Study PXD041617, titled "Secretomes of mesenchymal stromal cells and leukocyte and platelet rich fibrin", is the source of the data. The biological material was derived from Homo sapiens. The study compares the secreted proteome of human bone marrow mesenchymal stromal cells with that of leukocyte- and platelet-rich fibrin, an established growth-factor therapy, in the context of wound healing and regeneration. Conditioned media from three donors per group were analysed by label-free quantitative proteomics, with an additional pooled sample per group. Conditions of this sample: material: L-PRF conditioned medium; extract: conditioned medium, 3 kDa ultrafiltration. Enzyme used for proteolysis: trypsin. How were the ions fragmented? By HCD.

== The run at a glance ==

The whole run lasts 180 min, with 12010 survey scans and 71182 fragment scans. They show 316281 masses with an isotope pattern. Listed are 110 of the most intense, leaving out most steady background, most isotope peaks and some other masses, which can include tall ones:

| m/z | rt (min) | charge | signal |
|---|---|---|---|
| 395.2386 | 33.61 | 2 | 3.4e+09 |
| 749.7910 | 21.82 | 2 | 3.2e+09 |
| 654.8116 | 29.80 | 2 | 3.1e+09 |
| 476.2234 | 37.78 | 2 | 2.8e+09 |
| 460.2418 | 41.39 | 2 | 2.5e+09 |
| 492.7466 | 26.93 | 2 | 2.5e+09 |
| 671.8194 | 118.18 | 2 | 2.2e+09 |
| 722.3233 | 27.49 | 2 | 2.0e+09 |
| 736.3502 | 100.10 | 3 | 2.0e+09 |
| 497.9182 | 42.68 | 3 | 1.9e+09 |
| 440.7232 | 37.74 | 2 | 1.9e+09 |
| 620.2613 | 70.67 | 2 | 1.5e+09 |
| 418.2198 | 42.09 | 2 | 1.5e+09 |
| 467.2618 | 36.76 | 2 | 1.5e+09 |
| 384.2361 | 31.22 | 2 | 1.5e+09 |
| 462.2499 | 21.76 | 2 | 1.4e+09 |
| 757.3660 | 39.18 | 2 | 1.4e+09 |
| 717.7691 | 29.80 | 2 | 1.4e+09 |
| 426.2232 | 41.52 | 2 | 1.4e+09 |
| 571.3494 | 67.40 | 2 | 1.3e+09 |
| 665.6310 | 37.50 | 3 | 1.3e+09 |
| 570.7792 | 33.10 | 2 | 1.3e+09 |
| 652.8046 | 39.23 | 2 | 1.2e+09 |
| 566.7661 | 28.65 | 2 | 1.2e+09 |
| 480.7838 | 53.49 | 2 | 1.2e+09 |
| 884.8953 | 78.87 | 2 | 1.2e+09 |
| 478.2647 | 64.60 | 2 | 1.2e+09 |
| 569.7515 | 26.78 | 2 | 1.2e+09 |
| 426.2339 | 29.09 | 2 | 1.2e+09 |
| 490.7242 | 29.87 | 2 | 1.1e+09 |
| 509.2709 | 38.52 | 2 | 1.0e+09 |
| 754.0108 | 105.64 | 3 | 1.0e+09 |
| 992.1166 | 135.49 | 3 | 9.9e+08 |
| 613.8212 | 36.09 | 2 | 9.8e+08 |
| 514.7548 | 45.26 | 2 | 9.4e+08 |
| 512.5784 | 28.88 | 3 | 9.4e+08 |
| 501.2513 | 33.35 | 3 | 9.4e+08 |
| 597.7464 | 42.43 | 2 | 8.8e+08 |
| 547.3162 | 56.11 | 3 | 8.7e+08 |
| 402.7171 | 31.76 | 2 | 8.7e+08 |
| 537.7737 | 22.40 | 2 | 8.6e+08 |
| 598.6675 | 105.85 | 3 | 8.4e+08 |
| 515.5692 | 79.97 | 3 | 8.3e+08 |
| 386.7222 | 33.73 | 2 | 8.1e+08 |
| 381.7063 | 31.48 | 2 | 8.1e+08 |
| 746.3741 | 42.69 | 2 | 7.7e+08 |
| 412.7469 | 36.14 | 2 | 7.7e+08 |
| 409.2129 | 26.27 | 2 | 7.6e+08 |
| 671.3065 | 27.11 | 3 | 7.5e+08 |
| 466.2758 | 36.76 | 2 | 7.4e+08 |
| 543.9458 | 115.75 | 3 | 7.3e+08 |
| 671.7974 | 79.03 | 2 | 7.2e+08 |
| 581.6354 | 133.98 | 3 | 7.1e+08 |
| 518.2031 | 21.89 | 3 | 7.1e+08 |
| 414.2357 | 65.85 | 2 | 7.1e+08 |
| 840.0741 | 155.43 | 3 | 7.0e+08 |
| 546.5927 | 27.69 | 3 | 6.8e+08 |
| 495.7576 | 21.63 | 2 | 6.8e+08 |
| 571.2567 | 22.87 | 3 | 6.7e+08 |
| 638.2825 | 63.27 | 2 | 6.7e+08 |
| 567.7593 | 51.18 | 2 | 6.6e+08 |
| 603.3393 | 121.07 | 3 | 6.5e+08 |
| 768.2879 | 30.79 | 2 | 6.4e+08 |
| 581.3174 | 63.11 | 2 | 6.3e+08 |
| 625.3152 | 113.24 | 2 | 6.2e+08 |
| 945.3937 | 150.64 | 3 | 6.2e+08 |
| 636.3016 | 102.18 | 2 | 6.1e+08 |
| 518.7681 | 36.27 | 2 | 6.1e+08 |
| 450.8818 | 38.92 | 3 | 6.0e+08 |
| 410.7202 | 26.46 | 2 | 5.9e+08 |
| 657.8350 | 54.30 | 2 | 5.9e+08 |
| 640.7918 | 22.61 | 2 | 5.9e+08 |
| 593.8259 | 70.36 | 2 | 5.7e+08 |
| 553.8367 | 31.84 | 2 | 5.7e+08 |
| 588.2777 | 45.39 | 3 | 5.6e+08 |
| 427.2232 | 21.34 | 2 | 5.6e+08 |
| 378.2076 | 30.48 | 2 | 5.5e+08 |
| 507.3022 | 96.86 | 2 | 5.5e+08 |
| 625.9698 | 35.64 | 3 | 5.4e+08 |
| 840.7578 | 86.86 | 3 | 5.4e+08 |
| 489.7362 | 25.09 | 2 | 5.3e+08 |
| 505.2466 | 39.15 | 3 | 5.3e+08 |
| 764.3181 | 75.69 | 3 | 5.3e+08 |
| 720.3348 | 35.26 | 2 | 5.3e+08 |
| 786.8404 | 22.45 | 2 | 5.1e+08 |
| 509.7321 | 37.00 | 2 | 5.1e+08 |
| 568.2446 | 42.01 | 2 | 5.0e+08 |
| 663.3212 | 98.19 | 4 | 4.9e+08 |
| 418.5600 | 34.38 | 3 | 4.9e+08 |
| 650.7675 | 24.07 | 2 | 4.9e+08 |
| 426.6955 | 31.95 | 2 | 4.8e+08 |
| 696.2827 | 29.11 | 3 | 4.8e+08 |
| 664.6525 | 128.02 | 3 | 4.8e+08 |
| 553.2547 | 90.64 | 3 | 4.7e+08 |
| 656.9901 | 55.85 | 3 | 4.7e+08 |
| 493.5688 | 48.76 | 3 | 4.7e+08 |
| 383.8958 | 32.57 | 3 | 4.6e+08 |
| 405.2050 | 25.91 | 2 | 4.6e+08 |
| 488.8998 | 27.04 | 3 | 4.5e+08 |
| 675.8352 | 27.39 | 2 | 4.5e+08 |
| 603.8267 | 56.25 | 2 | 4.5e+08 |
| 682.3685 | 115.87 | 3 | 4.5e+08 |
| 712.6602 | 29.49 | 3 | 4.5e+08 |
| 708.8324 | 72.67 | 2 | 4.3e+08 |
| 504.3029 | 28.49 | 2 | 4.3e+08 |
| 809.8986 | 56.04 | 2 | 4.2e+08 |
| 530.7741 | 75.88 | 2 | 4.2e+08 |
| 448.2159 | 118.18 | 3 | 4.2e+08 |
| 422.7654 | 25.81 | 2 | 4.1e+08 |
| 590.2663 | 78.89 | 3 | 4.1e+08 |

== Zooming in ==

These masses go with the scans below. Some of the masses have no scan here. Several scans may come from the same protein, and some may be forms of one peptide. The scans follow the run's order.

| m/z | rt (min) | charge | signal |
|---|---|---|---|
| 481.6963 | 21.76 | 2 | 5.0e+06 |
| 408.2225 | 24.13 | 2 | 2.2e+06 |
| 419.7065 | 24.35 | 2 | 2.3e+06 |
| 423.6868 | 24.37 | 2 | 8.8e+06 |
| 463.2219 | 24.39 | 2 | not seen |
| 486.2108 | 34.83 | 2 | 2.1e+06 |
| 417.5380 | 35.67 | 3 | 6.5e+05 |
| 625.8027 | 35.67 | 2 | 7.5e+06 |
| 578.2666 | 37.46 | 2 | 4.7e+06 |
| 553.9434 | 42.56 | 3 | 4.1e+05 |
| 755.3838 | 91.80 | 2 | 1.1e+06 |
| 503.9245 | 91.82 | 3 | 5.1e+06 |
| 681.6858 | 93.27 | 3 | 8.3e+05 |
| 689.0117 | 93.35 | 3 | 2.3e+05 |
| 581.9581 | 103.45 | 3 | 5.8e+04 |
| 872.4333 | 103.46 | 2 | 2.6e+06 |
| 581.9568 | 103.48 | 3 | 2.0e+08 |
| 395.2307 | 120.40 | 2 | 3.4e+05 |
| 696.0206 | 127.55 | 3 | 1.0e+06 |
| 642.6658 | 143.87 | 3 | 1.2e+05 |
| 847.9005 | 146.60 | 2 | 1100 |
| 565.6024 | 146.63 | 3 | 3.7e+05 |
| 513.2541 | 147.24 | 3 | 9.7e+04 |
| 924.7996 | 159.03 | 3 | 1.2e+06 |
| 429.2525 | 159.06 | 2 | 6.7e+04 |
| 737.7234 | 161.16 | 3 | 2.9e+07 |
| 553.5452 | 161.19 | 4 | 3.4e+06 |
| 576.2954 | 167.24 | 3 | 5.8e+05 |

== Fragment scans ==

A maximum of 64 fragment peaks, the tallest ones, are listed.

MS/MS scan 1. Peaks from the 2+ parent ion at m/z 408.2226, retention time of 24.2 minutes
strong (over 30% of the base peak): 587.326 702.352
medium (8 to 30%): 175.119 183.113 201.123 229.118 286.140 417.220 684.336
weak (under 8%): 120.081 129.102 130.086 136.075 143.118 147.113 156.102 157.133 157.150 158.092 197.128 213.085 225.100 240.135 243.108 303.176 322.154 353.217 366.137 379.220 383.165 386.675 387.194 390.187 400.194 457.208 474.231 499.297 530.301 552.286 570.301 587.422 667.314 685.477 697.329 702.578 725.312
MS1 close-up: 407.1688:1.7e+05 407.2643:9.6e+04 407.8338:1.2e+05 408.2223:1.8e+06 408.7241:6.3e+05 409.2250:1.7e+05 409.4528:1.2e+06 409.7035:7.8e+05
Assignments:
y1 +R	175.119
y2 +Q	303.176
y3 +N	417.220
y4 +I	530.301
y5 +G	587.326
y6 +D	702.352
b2 +ID	229.118
b3 +G	286.140
y1-NH3	158.092
y3-NH3	400.194
y5-NH3	570.301
y6-H2O	684.336
a2	201.123
int(NQ)	243.108
Call: IDGINQR
Certainty: 99%
Not ruled out: none close

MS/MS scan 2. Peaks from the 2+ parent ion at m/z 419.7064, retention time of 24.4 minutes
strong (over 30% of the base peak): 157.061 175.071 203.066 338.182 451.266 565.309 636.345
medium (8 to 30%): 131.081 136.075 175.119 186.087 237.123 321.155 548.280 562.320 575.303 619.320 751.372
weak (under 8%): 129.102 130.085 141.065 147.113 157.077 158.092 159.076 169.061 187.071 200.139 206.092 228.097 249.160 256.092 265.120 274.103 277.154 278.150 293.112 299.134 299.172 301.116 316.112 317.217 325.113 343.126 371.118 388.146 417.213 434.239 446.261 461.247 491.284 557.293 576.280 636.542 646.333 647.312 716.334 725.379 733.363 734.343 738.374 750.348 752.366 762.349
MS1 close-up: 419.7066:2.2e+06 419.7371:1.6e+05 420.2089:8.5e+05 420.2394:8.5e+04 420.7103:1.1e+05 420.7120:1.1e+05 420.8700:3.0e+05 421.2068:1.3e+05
Assignments:
y1 +R	175.119
y2 +Y	338.182
y3 +L	451.266
y4 +N	565.309
y5 +A	636.345
y6 +D	751.372
b2 +SD	203.066
b3 +A	274.103
b4 +N	388.146
y1-NH3	158.092
y2-NH3	321.155
y3-NH3	434.239
y4-NH3	548.280
y5-NH3	619.320
y6-H2O	733.363
y6-NH3	734.343
b3-H2O	256.092
b4-NH3	371.118
a2	175.071
int(DA-CO)	159.076
int(AN)	186.087
int(DA)	187.071
int(LY-CO)	249.160
int(LY)	277.154
int(ANL)	299.172
int(DAN)	301.116
imm Y	136.075
Call: SDANLYR
Certainty: 99%
Not ruled out: none close

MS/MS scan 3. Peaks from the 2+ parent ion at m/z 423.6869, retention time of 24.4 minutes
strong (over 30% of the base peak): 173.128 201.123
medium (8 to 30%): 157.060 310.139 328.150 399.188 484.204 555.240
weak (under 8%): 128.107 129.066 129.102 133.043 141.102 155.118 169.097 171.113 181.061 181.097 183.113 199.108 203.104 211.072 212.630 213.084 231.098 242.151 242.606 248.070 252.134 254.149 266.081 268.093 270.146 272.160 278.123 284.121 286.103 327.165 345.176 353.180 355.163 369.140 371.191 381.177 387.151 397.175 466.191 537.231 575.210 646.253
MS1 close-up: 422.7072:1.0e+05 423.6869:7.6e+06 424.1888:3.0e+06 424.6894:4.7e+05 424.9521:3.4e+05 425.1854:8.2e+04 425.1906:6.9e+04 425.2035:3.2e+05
Assignments: -
Call: not identified

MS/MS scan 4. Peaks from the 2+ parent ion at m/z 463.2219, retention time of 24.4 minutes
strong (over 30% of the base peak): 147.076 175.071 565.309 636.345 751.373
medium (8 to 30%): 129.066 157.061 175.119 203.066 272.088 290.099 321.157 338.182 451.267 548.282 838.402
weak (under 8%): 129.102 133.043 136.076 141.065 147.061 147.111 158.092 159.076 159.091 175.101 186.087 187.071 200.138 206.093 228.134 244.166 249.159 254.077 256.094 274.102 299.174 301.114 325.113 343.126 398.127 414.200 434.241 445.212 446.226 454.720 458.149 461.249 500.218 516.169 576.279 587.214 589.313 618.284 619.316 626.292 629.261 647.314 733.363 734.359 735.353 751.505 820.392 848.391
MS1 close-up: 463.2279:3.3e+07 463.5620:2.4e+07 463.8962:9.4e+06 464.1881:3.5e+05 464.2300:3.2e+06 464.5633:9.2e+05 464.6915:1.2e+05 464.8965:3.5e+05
Compared with scan 2, the neutral mass is about 87.03 Da heavier. Recurring here: that scan's y1, y2, y3, y4, y5 and y6. Moved by the same mass: scan 2's b2 to 290.099 (b3 here).
Assignments:
y1 +R	175.119
y2 +Y	338.182
y3 +L	451.267
y4 +N	565.309
y5 +A	636.345
y6 +D	751.373
y7 +S	838.402
b2 +SS	175.071
b3 +D	290.099
y1-NH3	158.092
y2-NH3	321.157
y3-NH3	434.241
y4-NH3	548.282
y5-NH3	619.316
y6-H2O	733.363
y7-H2O	820.392
b2-H2O	157.061
b3-H2O	272.088
b4-H2O	343.126
b5-NH3	458.149
a2	147.076
int(DA-CO)	159.076
int(AN)	186.087
int(DA)	187.071
int(NL-CO)	200.138
int(SD)	203.066
int(NL)	228.134
int(SDA-H2O)	256.094
int(SDA)	274.102
int(ANL)	299.174
int(DAN)	301.114
int(DANL)	414.200
imm Y	136.076
Call: SSDANLYR
Certainty: 99%
Not ruled out: none close

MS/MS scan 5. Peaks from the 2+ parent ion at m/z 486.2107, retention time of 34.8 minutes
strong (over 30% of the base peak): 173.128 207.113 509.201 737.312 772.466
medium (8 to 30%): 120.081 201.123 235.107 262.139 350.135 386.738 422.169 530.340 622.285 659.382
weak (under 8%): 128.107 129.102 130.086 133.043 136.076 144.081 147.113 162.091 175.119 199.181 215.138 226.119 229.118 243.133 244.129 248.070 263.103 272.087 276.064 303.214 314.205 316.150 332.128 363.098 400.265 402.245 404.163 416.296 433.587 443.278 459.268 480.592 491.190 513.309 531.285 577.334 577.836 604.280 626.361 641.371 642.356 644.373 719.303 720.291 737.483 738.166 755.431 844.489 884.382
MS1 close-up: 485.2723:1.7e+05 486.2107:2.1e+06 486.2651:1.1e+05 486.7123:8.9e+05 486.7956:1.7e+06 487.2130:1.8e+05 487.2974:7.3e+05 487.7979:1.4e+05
Assignments:
y1 +K	147.113
y2 +D	262.139
y3 +C[Carbamidomethyl]	422.169
y4 +S	509.201
y5 +I	622.285
y6 +D	737.312
y7 +F	884.382
b2 +SF	235.107
b3 +D	350.135
y1-H2O	129.102
y1-NH3	130.086
y2-H2O	244.129
y3-H2O	404.163
y4-H2O	491.190
y5-H2O	604.280
y6-H2O	719.303
y6-NH3	720.291
a2	207.113
int(IS-CO)	173.128
int(IS)	201.123
int(DI)	229.118
int(SC[Carbamidomethyl])	248.070
int(FD)	263.103
int(C[Carbamidomethyl]D)	276.064
int(DIS)	316.150
int(SC[Carbamidomethyl]D)	363.098
imm F	120.081
imm C(cam)	133.043
Call: SFDISC[Carbamidomethyl]DK
Certainty: 99%
Not ruled out: none close

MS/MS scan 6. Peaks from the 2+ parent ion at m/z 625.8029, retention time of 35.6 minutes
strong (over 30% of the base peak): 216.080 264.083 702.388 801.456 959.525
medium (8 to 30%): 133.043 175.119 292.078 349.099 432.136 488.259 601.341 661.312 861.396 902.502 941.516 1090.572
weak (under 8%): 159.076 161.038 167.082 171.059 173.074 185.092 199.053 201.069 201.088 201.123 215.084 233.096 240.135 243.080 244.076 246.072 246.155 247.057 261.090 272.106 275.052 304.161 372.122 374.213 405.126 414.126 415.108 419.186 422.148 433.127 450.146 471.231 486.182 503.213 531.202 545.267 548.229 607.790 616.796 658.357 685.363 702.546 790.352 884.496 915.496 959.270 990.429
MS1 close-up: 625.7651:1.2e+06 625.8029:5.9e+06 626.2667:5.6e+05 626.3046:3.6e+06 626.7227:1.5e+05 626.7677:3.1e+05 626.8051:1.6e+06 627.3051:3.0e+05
Assignments:
y1 +R	175.119
y2 +A	246.155
y3 +Q	374.213
y4 +N	488.259
y5 +L	601.341
y6 +T	702.388
y7 +V	801.456
y8 +T	902.502
y9 +G	959.525
y10 +M	1090.572
b2 +C[Carbamidomethyl]M	292.078
b3 +G	349.099
b4 +T	450.146
y4-NH3	471.231
y6-NH3	685.363
y8-H2O	884.496
y9-H2O	941.516
b4-H2O	432.136
b5-H2O	531.202
a1	133.043
a2	264.083
a4	422.148
precursor-H2O²⁺	616.796
int(GT)	159.076
int(TV)	201.123
Call: C[Carbamidomethyl]MGTVTLNQAR
Certainty: 99%
Not ruled out: none close
Further peaks fit a co-eluting peptide: EMEAELEDER (2+), giving b2 261.090, y2 304.161, y3 419.186, y4 548.229, y5 661.312, y6 790.352, y7 861.396

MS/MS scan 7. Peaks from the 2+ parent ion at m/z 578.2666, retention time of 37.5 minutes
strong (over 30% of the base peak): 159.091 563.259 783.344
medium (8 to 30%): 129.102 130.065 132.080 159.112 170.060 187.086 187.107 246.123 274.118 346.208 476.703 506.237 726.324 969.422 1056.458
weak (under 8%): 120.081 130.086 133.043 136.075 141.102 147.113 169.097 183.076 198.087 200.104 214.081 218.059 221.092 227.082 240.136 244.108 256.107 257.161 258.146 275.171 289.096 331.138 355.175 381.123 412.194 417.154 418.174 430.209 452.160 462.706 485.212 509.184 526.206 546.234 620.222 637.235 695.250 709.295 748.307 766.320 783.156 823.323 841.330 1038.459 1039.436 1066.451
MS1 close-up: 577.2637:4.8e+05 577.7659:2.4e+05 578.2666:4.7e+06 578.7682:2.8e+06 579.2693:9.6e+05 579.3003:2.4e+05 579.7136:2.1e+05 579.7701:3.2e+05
Assignments:
y1 +K	147.113
y2 +Q	275.171
y3 +A	346.208
y4 +C[Carbamidomethyl]	506.237
y5 +G	563.259
y6 +Y	726.324
y7 +G	783.344
y8 +W	969.422
y8²⁺	485.212
y9 +S	1056.458
b2 +VS	187.107
b4 +WG	430.209
y1-H2O	129.102
y1-NH3	130.086
y2-H2O	257.161
y2-NH3	258.146
y5-NH3	546.234
y6-NH3	709.295
y7-NH3	766.320
y8-NH3²⁺	476.703
y9-NH3	1039.436
b2-H2O	169.097
b3-H2O	355.175
b4-H2O	412.194
a2	159.112
int(AQ)	200.104
int(GC[Carbamidomethyl])	218.059
int(GY)	221.092
int(WG)	244.108
int(SW-CO)	246.123
int(SW-H2O)	256.107
int(SW)	274.118
int(GC[Carbamidomethyl]A)	289.096
int(SWG)	331.138
int(YGC[Carbamidomethyl])	381.123
int(GC[Carbamidomethyl]AQ)	417.154
int(YGC[Carbamidomethyl]A)	452.160
imm C(cam)	133.043
imm Y	136.075
imm W	159.091
Call: VSWGYGC[Carbamidomethyl]AQK
Certainty: 99%
Not ruled out: none close

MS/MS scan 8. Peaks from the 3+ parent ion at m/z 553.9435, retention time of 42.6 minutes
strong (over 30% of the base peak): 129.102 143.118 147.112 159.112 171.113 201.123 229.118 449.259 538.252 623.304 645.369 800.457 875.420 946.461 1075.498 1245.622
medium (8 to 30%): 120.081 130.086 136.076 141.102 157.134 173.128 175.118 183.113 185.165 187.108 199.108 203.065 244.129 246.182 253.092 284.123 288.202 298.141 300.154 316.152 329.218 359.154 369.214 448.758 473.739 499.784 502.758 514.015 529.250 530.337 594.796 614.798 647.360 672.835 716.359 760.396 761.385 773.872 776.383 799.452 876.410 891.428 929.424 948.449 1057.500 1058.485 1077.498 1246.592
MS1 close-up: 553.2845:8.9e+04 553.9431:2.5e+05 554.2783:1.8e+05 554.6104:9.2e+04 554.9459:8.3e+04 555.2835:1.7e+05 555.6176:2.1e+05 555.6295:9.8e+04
Assignments:
y1 +K	147.112
y4 +RLN	530.337
y5 +D	645.369
y6 +D	760.396
y7 +D	875.420
y8 +A	946.461
y8²⁺	473.739
y9 +E	1075.498
y9²⁺	538.252
y10²⁺ +I	594.796
y11 +G	1245.622
y11²⁺	623.304
y12²⁺ +V	672.835
y13²⁺ +S	716.359
y14²⁺ +D	773.872
b2 +LD	229.118
b3 +S	316.152
y1-H2O	129.102
y1-NH3	130.086
y2-NH3	244.129
y8-NH3	929.424
y9-H2O	1057.500
y9-NH3	1058.485
y9-H2O²⁺	529.250
y11-NH3²⁺	614.798
b3-H2O	298.141
a2	201.123
int(GI-CO)	143.118
int(SV-CO)	159.112
int(GI)	171.113
int(SV)	187.108
int(DS)	203.065
int(GIE)	300.154
int(DSVG)	359.154
Call: LDSVGIEADDDRLNK
Certainty: 99%
Not ruled out: none close

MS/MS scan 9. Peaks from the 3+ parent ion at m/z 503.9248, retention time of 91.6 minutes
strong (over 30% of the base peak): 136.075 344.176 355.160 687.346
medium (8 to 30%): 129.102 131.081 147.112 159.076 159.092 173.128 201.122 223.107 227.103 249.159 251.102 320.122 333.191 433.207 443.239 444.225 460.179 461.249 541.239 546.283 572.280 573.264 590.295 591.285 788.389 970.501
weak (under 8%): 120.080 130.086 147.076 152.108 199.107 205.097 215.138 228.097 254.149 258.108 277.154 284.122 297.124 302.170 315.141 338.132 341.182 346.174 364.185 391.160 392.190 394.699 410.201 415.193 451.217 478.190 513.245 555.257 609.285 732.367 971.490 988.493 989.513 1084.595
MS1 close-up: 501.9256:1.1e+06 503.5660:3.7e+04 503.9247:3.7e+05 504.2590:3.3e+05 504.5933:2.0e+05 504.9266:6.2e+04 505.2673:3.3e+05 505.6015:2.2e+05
Assignments:
y1 +K	147.112
y2 +W	333.191
y3 +Q	461.249
y4 +E	590.295
y5 +P	687.346
y5²⁺	344.176
y6 +T	788.389
y6²⁺	394.699
b2 +AS	159.076
b6	609.285
y1-H2O	129.102
y1-NH3	130.086
y3-H2O	443.239
y3-NH3	444.225
y4-H2O	572.280
y4-NH3	573.264
y8-H2O	970.501
b3-H2O	228.097
b4-H2O	391.160
a2	131.081
int(LS-CO)	173.128
int(TP)	199.107
int(LS)	201.122
int(LT)	215.138
int(SY-CO)	223.107
int(PE)	227.103
int(YL-CO)	249.159
int(SY)	251.102
int(EQ)	258.108
int(YL)	277.154
int(SLT)	302.170
int(SSY-H2O)	320.122
int(SSY)	338.132
int(SYL-H2O)	346.174
int(PEQ)	355.160
int(SYL)	364.185
int(SSYL)	451.217
int(PEQW)	541.239
imm Y	136.075
imm W	159.092
Call: ASSYLSLTPEQWK
Certainty: 99%
Not ruled out: none close

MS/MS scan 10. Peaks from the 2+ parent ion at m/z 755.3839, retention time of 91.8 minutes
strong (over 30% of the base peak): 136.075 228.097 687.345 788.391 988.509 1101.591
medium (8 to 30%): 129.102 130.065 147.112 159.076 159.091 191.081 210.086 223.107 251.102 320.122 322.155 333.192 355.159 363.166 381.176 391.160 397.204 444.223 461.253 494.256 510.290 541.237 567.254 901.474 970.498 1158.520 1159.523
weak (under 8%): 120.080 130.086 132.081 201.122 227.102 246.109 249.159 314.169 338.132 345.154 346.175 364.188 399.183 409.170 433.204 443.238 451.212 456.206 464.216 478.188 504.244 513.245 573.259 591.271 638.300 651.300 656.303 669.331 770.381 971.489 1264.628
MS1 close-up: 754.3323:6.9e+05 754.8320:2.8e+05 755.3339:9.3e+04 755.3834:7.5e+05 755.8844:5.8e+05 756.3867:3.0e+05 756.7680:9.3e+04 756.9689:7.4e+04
The same neutral mass as scan 9, in a different charge state and at about the same time. The peaks in common include scan 9's b2, y1, y2, y3, y5 and y6.
Assignments:
y1 +K	147.112
y2 +W	333.192
y3 +Q	461.253
y5 +PE	687.345
y6 +T	788.391
y7 +L	901.474
y8 +S	988.509
y9 +L	1101.591
b2 +AS	159.076
b3 +S	246.109
b4 +Y	409.170
y1-H2O	129.102
y1-NH3	130.086
y3-H2O	443.238
y3-NH3	444.223
y4-NH3	573.259
y5-H2O	669.331
y6-H2O	770.381
y8-H2O	970.498
y8-NH3	971.489
b3-H2O	228.097
b4-H2O	391.160
b5-H2O	504.244
b6-H2O	591.271
a4	381.176
int(LS)	201.122
int(SY-CO)	223.107
int(PE)	227.102
int(SY)	251.102
int(SSY-H2O)	320.122
int(SSY)	338.132
int(SYL-H2O)	346.175
int(PEQ)	355.159
int(SYL)	364.188
int(TPEQ)	456.206
int(PEQW)	541.237
imm Y	136.075
imm W	159.091
Call: ASSYLSLTPEQWK
Certainty: 99%
Not ruled out: none close

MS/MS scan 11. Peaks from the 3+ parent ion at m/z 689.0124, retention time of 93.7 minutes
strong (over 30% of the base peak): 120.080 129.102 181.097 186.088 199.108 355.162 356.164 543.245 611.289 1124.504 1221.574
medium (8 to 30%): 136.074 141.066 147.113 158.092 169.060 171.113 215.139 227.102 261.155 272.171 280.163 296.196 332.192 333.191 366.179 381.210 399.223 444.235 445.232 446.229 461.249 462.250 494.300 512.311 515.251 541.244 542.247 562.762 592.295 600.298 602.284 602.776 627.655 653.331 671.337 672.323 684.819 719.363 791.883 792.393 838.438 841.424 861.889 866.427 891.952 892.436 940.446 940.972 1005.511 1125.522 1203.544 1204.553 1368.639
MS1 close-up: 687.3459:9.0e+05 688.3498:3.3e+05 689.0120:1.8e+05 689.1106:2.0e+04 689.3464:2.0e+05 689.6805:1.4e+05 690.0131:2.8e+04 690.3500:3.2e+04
Assignments:
y1 +K	147.113
y2 +N	261.155
y3 +A	332.192
y10	1124.504
y10²⁺	562.762
y11 +P	1221.574
y11²⁺	611.289
y12 +F	1368.639
y12²⁺	684.819
y14²⁺ +TL	791.883
y15²⁺ +V	841.424
y16²⁺ +T	891.952
b2 +AN	186.088
y1-H2O	129.102
y11-NH3	1204.553
y11-H2O²⁺	602.284
y11-NH3²⁺	602.776
b2-NH3	169.060
b4-H2O	366.179
a2	158.092
int(PT-CO)	171.113
int(PT-H2O)	181.097
int(PT)	199.108
int(TL)	215.139
int(PTVT)	399.223
int(PTVTL)	512.311
imm F	120.080
Call: ANPTVTLFPPSSEELQANK and a sodium ion in place of a proton (+21.982 Da), position not fixed by the fragments
Certainty: 90%
Not ruled out: none close

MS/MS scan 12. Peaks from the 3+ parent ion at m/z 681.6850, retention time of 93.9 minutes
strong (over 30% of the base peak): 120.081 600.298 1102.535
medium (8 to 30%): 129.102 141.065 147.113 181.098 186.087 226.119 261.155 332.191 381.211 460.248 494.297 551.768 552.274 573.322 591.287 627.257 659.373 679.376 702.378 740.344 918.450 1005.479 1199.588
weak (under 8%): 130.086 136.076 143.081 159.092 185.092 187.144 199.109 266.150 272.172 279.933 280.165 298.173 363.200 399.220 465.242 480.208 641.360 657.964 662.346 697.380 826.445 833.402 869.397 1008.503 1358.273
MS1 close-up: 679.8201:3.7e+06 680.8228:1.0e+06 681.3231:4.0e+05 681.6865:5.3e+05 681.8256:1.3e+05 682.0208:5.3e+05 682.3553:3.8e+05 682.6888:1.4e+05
Compared with scan 11, this peptide measures about 21.98 Da lighter. Shared peaks include scan 11's b2, y1, y2 and y3. Shifted by that mass, divided by the ion's charge: scan 11's y10 to 1102.535, y10²⁺ to 551.768, y11 to 1199.588, y11²⁺ to 600.298.
Assignments:
y1 +K	147.113
y2 +N	261.155
y3 +A	332.191
y4 +Q	460.248
y6 +EL	702.378
y8 +SE	918.450
y9 +S	1005.479
y10 +P	1102.535
y10²⁺	551.768
y11 +P	1199.588
y11²⁺	600.298
b2 +AN	186.087
b7	697.380
y1-H2O	129.102
y1-NH3	130.086
y11-H2O²⁺	591.287
b5-H2O	465.242
b7-H2O	679.376
b8-H2O	826.445
int(PT-H2O)	181.098
int(PS)	185.092
int(PT)	199.109
int(PTV-H2O)	280.165
int(PTV)	298.173
int(PTVT)	399.220
int(PPSSEE)	627.257
int(PTVTLF)	659.373
imm F	120.081
y10²⁺+i	552.274
Call: ANPTVTLFPPSSEELQANK
Certainty: 99%
Not ruled out: none close

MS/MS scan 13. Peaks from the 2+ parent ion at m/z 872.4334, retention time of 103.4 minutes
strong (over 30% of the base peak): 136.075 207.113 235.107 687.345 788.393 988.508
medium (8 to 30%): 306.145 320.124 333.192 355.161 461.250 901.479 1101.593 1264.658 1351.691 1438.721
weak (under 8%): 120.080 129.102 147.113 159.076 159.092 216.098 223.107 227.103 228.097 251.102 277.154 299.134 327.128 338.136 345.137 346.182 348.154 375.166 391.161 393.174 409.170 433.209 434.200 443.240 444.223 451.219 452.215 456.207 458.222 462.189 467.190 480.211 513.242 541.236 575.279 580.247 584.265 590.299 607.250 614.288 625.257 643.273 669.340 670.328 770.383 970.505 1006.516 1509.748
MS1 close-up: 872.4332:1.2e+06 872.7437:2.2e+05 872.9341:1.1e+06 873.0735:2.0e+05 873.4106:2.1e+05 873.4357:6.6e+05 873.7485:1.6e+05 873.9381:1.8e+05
Compared with scan 10, the neutral mass is about 234.10 Da heavier. The peaks in common include scan 10's y1, y2, y3, y5, y6, y7, y8 and y9. Shifted by that mass: scan 10's b2 to 393.174 (b4 here), b3 to 480.211 (b5 here), b4 to 643.273 (b6 here).
Assignments:
y1 +K	147.113
y2 +W	333.192
y3 +Q	461.250
y5 +PE	687.345
y6 +T	788.393
y7 +L	901.479
y8 +S	988.508
y9 +L	1101.593
y10 +Y	1264.658
y11 +S	1351.691
y12 +S	1438.721
y13 +A	1509.748
b2 +YA	235.107
b3 +A	306.145
b4 +S	393.174
b5 +S	480.211
b6 +Y	643.273
y1-H2O	129.102
y3-H2O	443.240
y3-NH3	444.223
y5-H2O	669.340
y6-H2O	770.383
y8-H2O	970.505
b4-H2O	375.166
b6-H2O	625.257
a2	207.113
a5	452.215
int(AS)	159.076
int(SY-CO)	223.107
int(PE)	227.103
int(SY)	251.102
int(YL)	277.154
int(SSY-H2O)	320.124
int(SSY)	338.136
int(PEQ)	355.161
int(ASSY)	409.170
int(SSYL)	451.219
int(TPEQ)	456.207
imm Y	136.075
imm W	159.092
Call: YAASSYLSLTPEQWK
Certainty: 99%
Not ruled out: none close

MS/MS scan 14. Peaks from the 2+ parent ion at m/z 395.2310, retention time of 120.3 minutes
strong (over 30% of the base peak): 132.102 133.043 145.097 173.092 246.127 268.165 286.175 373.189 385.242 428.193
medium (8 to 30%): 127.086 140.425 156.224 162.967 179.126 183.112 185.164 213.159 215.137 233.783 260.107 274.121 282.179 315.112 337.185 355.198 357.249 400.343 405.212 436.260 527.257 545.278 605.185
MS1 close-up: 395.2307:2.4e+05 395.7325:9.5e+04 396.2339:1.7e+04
Assignments:
y1 +I	132.102
y3 +C[Carbamidomethyl]L	405.212
b2 +AT	173.092
b3 +L	286.175
b4 +V	385.242
b5 +C[Carbamidomethyl]	545.278
b3-H2O	268.165
b5-H2O	527.257
a2	145.097
a4	357.249
int(LV-CO)	185.164
int(LV)	213.159
int(TL)	215.137
int(C[Carbamidomethyl]L-CO)	246.127
int(VC[Carbamidomethyl])	260.107
int(C[Carbamidomethyl]L)	274.121
int(LVC[Carbamidomethyl])	373.189
imm C(cam)	133.043
Call: ATLVC[Carbamidomethyl]LI
Certainty: 95%
Not ruled out: none close

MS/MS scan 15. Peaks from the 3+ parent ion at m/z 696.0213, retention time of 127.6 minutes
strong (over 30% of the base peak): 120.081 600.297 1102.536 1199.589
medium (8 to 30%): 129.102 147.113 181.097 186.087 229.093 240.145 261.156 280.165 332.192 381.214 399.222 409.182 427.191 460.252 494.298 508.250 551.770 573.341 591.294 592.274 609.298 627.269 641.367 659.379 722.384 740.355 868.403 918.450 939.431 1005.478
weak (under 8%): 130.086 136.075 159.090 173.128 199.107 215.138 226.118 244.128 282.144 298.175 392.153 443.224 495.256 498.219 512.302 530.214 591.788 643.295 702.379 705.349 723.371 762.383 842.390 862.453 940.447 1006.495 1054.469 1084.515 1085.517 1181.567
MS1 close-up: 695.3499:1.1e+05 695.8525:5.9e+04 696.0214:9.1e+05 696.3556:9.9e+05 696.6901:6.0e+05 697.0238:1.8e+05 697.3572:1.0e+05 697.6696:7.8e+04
Compared with scan 12, this peptide measures about 43.01 Da heavier. The peaks in common include that scan's y4, y6, y8, y9, y10, y10²⁺, y11 and y11²⁺. Shifted by that mass: scan 12's b2 to 229.093.
Assignments:
y1 +K	147.113
y2 +N	261.156
y3 +A	332.192
y4 +Q	460.252
y5 +L	573.341
y6 +E	702.379
y8 +SE	918.450
y9 +S	1005.478
y10 +P	1102.536
y10²⁺	551.770
y11 +P	1199.589
y11²⁺	600.297
b2 +[Carbamyl]-AN	229.093
b4 +PT	427.191
y1-H2O	129.102
y1-NH3	130.086
y2-NH3	244.128
y4-NH3	443.224
y10-H2O	1084.515
y10-NH3	1085.517
y11-H2O	1181.567
y11-H2O²⁺	591.294
y11-NH3²⁺	591.788
b4-H2O	409.182
b5-H2O	508.250
b6-H2O	609.298
b7-H2O	722.384
b7-NH3	723.371
int(PT-H2O)	181.097
int(AN)	186.087
int(PT)	199.107
int(TL)	215.138
int(PTV-H2O)	280.165
int(PPS)	282.144
int(PTV)	298.175
int(PTVT)	399.222
int(PPSSE)	498.219
int(PSSEEL)	643.295
int(PTVTLF)	659.379
imm F	120.081
Call: [Carbamyl]-ANPTVTLFPPSSEELQANK
Certainty: 80%
Not ruled out: anything else (20%)

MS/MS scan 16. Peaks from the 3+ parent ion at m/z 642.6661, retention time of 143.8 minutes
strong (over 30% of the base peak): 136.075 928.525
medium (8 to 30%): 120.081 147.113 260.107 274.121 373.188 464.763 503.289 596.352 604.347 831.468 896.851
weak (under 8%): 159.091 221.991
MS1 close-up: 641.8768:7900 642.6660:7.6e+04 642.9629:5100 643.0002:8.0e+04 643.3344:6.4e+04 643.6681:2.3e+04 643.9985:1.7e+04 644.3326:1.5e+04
Assignments:
y1 +K	147.113
y4 +VAW	503.289
y5 +T	604.347
y8 +GAV	831.468
y9 +P	928.525
y9²⁺	464.763
b2 +VC[Carbamidomethyl]	260.107
b3 +L	373.188
int(C[Carbamidomethyl]L)	274.121
imm F	120.081
imm Y	136.075
imm W	159.091
Call: VC[Carbamidomethyl]LISDFYPGAVTVAWK
Certainty: 90%
Not ruled out: none close

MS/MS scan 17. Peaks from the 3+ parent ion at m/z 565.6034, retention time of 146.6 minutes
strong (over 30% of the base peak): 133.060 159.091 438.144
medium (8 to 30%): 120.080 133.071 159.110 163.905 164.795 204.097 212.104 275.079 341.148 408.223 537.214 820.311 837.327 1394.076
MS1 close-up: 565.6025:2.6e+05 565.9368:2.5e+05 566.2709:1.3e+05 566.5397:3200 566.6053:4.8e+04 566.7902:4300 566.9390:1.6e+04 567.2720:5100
Assignments:
y1 +N	133.060
y2 +A	204.097
b2 +C[Carbamidomethyl]N	275.079
b3 +Y	438.144
b4 +V	537.214
b6 +NW	837.327
b6-NH3	820.311
imm W	159.091
Call: C[Carbamidomethyl]NYVNWIQQTIAAN
Certainty: 90%
Not ruled out: none close

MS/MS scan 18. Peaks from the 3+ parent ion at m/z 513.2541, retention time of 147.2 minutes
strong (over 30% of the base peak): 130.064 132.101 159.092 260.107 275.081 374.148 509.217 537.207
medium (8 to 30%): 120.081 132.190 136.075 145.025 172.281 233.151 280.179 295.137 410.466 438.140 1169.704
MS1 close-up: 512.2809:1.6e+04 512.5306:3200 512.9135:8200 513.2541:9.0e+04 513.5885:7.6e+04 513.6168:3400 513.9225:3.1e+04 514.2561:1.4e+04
Assignments:
y1 +I	132.101
y2 +T	233.151
b2 +VC[Carbamidomethyl]	260.107
b3 +N	374.148
b4 +Y	537.207
a4	509.217
int(C[Carbamidomethyl]N)	275.081
int(C[Carbamidomethyl]NY)	438.140
imm Y	136.075
imm W	159.092
Call: VC[Carbamidomethyl]NYVNWIQQTI
Certainty: 90%
Not ruled out: none close

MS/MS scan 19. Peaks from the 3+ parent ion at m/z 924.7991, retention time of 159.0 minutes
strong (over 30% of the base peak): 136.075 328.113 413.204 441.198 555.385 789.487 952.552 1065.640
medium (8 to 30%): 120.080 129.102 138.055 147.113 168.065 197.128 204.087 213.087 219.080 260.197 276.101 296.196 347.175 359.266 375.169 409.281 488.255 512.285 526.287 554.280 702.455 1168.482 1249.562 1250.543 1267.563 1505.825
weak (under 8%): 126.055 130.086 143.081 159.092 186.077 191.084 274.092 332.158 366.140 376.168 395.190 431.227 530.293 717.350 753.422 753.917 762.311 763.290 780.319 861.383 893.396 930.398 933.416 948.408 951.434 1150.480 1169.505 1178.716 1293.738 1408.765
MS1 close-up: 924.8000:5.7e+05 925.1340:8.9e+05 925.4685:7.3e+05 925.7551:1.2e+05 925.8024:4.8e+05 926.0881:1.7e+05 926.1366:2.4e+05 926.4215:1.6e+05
Assignments:
y1 +K	147.113
y2 +I	260.197
y3 +V	359.266
y5 +PV	555.385
y6 +F	702.455
y7 +S	789.487
y8 +Y	952.552
y9 +L	1065.640
y10 +L	1178.716
y11 +D	1293.738
y12 +D	1408.765
y13 +P	1505.825
y13²⁺	753.422
b2 +SM	219.080
b3 +G	276.101
b4 +V	375.169
b5 +I	488.255
b9	861.383
b10 +S	948.408
b12 +YG	1168.482
b13 +V	1267.563
y1-H2O	129.102
y1-NH3	130.086
b10-H2O	930.398
b12-H2O	1150.480
b13-H2O	1249.562
b13-NH3	1250.543
a2	191.084
a4	347.175
int(VP)	197.128
int(PD)	213.087
int(PVV)	296.196
int(PDD)	328.113
int(SFP)	332.158
int(PVVI)	409.281
int(SFPV)	431.227
int(PDDL)	441.198
int(PDDLL)	554.280
int(PDDLLY)	717.350
imm F	120.080
imm Y	136.075
y13²⁺+i	753.917
Call: SMGVISDGNSYGVPDDLLYSFPVVIK
Certainty: 99%
Not ruled out: none close

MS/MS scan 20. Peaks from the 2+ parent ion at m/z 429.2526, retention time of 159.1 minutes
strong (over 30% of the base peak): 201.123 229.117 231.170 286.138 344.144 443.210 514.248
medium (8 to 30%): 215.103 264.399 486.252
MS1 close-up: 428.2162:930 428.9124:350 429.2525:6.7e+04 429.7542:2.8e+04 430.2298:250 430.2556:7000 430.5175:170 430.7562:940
Assignments:
y2 +LV	231.170
b2 +DL	229.117
b3 +D	344.144
b4 +V	443.210
b5 +A	514.248
a2	201.123
a5	486.252
int(DV)	215.103
int(DVA)	286.138
Call: DLDVAILV
Certainty: 99%
Not ruled out: none close

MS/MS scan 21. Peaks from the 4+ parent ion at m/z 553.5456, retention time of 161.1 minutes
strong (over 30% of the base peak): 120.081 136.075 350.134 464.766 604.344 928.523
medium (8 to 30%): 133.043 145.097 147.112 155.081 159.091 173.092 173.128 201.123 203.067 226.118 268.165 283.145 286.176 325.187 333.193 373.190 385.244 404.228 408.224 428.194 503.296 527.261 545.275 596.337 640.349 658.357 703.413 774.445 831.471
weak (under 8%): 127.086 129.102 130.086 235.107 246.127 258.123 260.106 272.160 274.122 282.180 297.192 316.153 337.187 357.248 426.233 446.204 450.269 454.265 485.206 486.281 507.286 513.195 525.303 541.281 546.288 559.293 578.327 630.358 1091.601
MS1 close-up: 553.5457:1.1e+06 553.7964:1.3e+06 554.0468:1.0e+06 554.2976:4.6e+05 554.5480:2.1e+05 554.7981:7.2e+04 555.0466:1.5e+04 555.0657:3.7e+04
Compared with scan 16, this peptide measures about 285.18 Da heavier. The peaks in common include that scan's y1, y4, y5, y8, y9 and y9²⁺. Moved by the same mass: scan 16's b2 to 545.275 (b5 here), b3 to 658.357 (b6 here).
Assignments:
y1 +K	147.112
y2 +W	333.193
y3 +A	404.228
y4 +V	503.296
y5 +T	604.344
y6 +V	703.413
y7 +A	774.445
y8 +G	831.471
y9 +P	928.523
y9²⁺	464.766
b2 +AT	173.092
b3 +L	286.176
b4 +V	385.244
b5 +C[Carbamidomethyl]	545.275
b6 +L	658.357
y1-H2O	129.102
y1-NH3	130.086
b2-H2O	155.081
b3-H2O	268.165
b5-H2O	527.261
b6-H2O	640.349
a2	145.097
a4	357.248
a6	630.358
int(IS-CO)	173.128
int(IS)	201.123
int(SD)	203.067
int(PGA)	226.118
int(C[Carbamidomethyl]L-CO)	246.127
int(AW)	258.123
int(VC[Carbamidomethyl])	260.106
int(AVT)	272.160
int(C[Carbamidomethyl]L)	274.122
int(PGAV)	325.187
int(SDF)	350.134
int(LVC[Carbamidomethyl])	373.190
int(PGAVT)	426.233
int(SDFY)	513.195
int(PGAVTV)	525.303
imm F	120.081
imm C(cam)	133.043
imm Y	136.075
imm W	159.091
Call: ATLVC[Carbamidomethyl]LISDFYPGAVTVAWK
Certainty: 99%
Not ruled out: none close

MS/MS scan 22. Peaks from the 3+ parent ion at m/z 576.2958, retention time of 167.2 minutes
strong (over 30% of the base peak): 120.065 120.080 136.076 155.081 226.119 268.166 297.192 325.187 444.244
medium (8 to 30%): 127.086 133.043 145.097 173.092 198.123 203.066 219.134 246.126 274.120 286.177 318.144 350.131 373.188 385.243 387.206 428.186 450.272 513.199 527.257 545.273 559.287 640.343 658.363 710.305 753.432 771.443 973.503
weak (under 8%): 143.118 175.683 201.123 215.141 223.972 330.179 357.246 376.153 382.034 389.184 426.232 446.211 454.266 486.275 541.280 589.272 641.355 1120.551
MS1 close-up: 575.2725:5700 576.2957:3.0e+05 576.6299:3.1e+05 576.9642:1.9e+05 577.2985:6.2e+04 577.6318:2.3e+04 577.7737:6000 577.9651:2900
Compared with scan 21, the neutral mass is about 484.29 Da lighter. Recurring here: that scan's b2, b3, b4, b5 and b6. Shifted by that mass: scan 21's y9 to 444.244 (y5 here).
Assignments:
y1 +T	120.065
y2 +V	219.134
y5 +PGA	444.244
b2 +AT	173.092
b3 +L	286.177
b4 +V	385.243
b5 +C[Carbamidomethyl]	545.273
b6 +L	658.363
b7 +I	771.443
b9 +SD	973.503
y2-H2O	201.123
y5-H2O	426.232
b2-H2O	155.081
b3-H2O	268.166
b5-H2O	527.257
b6-H2O	640.343
b7-H2O	753.432
a2	145.097
int(SD)	203.066
int(TL)	215.141
int(PGA)	226.119
int(C[Carbamidomethyl]L-CO)	246.126
int(C[Carbamidomethyl]L)	274.120
int(YPG)	318.144
int(PGAV)	325.187
int(LVC[Carbamidomethyl])	373.188
int(C[Carbamidomethyl]LI)	387.206
int(YPGA)	389.184
int(LVC[Carbamidomethyl]L)	486.275
int(SDFY)	513.199
imm F	120.080
imm C(cam)	133.043
imm Y	136.076
Call: ATLVC[Carbamidomethyl]LISDFYPGAVT
Certainty: 99%
Not ruled out: none close

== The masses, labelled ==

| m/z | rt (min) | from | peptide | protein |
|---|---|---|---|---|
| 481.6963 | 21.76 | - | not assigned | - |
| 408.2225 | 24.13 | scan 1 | IDGINQR | CAMP |
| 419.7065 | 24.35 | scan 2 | SDANLYR | CAMP |
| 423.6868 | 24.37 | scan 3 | not assigned | - |
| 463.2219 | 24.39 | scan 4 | SSDANLYR | CAMP |
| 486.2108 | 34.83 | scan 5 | SFDISC[Carbamidomethyl]DK | CAMP |
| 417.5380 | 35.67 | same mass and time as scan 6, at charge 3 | C[Carbamidomethyl]MGTVTLNQAR | CAMP |
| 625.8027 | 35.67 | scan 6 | C[Carbamidomethyl]MGTVTLNQAR | CAMP |
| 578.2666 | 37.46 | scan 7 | VSWGYGC[Carbamidomethyl]AQK | Trypsin (P00761) of Sus scrofa (or a close relative), a contaminant |
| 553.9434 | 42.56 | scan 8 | LDSVGIEADDDRLNK | RPLP2 |
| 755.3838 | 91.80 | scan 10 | ASSYLSLTPEQWK | Immunoglobulin lambda-1 light chain (P0DOX8) (or a close relative) |
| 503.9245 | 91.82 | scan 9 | ASSYLSLTPEQWK | Immunoglobulin lambda-1 light chain (P0DOX8) (or a close relative) |
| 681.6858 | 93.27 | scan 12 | ANPTVTLFPPSSEELQANK | Immunoglobulin lambda-1 light chain (P0DOX8) (or a close relative) |
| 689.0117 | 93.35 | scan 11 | ANPTVTLFPPSSEELQANK with a sodium ion in place of a proton (+21.982 Da); the site is not settled | Immunoglobulin lambda-1 light chain (P0DOX8) (or a close relative) |
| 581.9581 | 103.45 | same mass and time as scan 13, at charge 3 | YAASSYLSLTPEQWK | Immunoglobulin lambda-1 light chain (P0DOX8) (or a close relative) |
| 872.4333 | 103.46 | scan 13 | YAASSYLSLTPEQWK | Immunoglobulin lambda-1 light chain (P0DOX8) (or a close relative) |
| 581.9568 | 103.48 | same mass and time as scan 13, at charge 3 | YAASSYLSLTPEQWK | Immunoglobulin lambda-1 light chain (P0DOX8) (or a close relative) |
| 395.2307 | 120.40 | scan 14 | ATLVC[Carbamidomethyl]LI | Immunoglobulin lambda-1 light chain (P0DOX8) (or a close relative) |
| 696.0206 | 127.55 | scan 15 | [Carbamyl]-ANPTVTLFPPSSEELQANK (uncertain) | Immunoglobulin lambda-1 light chain (P0DOX8) (or a close relative), if the peptide is right |
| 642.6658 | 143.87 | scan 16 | VC[Carbamidomethyl]LISDFYPGAVTVAWK | Immunoglobulin lambda-1 light chain (P0DOX8) (or a close relative) |
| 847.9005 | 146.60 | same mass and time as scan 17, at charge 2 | C[Carbamidomethyl]NYVNWIQQTIAAN | Trypsin (P00761) of Sus scrofa, a contaminant |
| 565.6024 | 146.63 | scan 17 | C[Carbamidomethyl]NYVNWIQQTIAAN | Trypsin (P00761) of Sus scrofa, a contaminant |
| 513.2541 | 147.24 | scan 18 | VC[Carbamidomethyl]NYVNWIQQTI | Trypsin (P00761) of Sus scrofa, a contaminant |
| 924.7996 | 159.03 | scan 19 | SMGVISDGNSYGVPDDLLYSFPVVIK | MDH1 |
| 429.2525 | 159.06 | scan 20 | DLDVAILV | MDH1 |
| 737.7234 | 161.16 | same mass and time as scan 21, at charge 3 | ATLVC[Carbamidomethyl]LISDFYPGAVTVAWK | Immunoglobulin lambda-1 light chain (P0DOX8) (or a close relative) |
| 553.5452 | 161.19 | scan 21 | ATLVC[Carbamidomethyl]LISDFYPGAVTVAWK | Immunoglobulin lambda-1 light chain (P0DOX8) (or a close relative) |
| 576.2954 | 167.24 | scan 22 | ATLVC[Carbamidomethyl]LISDFYPGAVT | Immunoglobulin lambda-1 light chain (P0DOX8) (or a close relative) |

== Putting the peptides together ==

- Scans 1, 2, 4, 5 and 6: 5 peptides of Cathelicidin antimicrobial peptide (CAMP, P49913). These scans cover residues 43-57, 108-118 and 120-127 of its 170 residues.
- Scans 7, 17 and 18: 3 peptides of Trypsin (P00761, Sus scrofa), a common contaminant. These scans cover residues 199-208 and 217-231 of its 231 residues. 1 of the peptides could also come from a close relative.
- Scans 9, 10, 11, 12, 13, 14, 16, 21 and 22: 7 peptides of Immunoglobulin lambda-1 light chain (P0DOX8). These scans cover residues 115-153 and 176-190 of its 216 residues. Each could also come from a close relative. Scan 15 may belong here too.
- Scans 19 and 20: 2 peptides of Malate dehydrogenase, cytoplasmic (MDH1, P40925). These scans cover residues 80-87 and 268-293 of its 334 residues.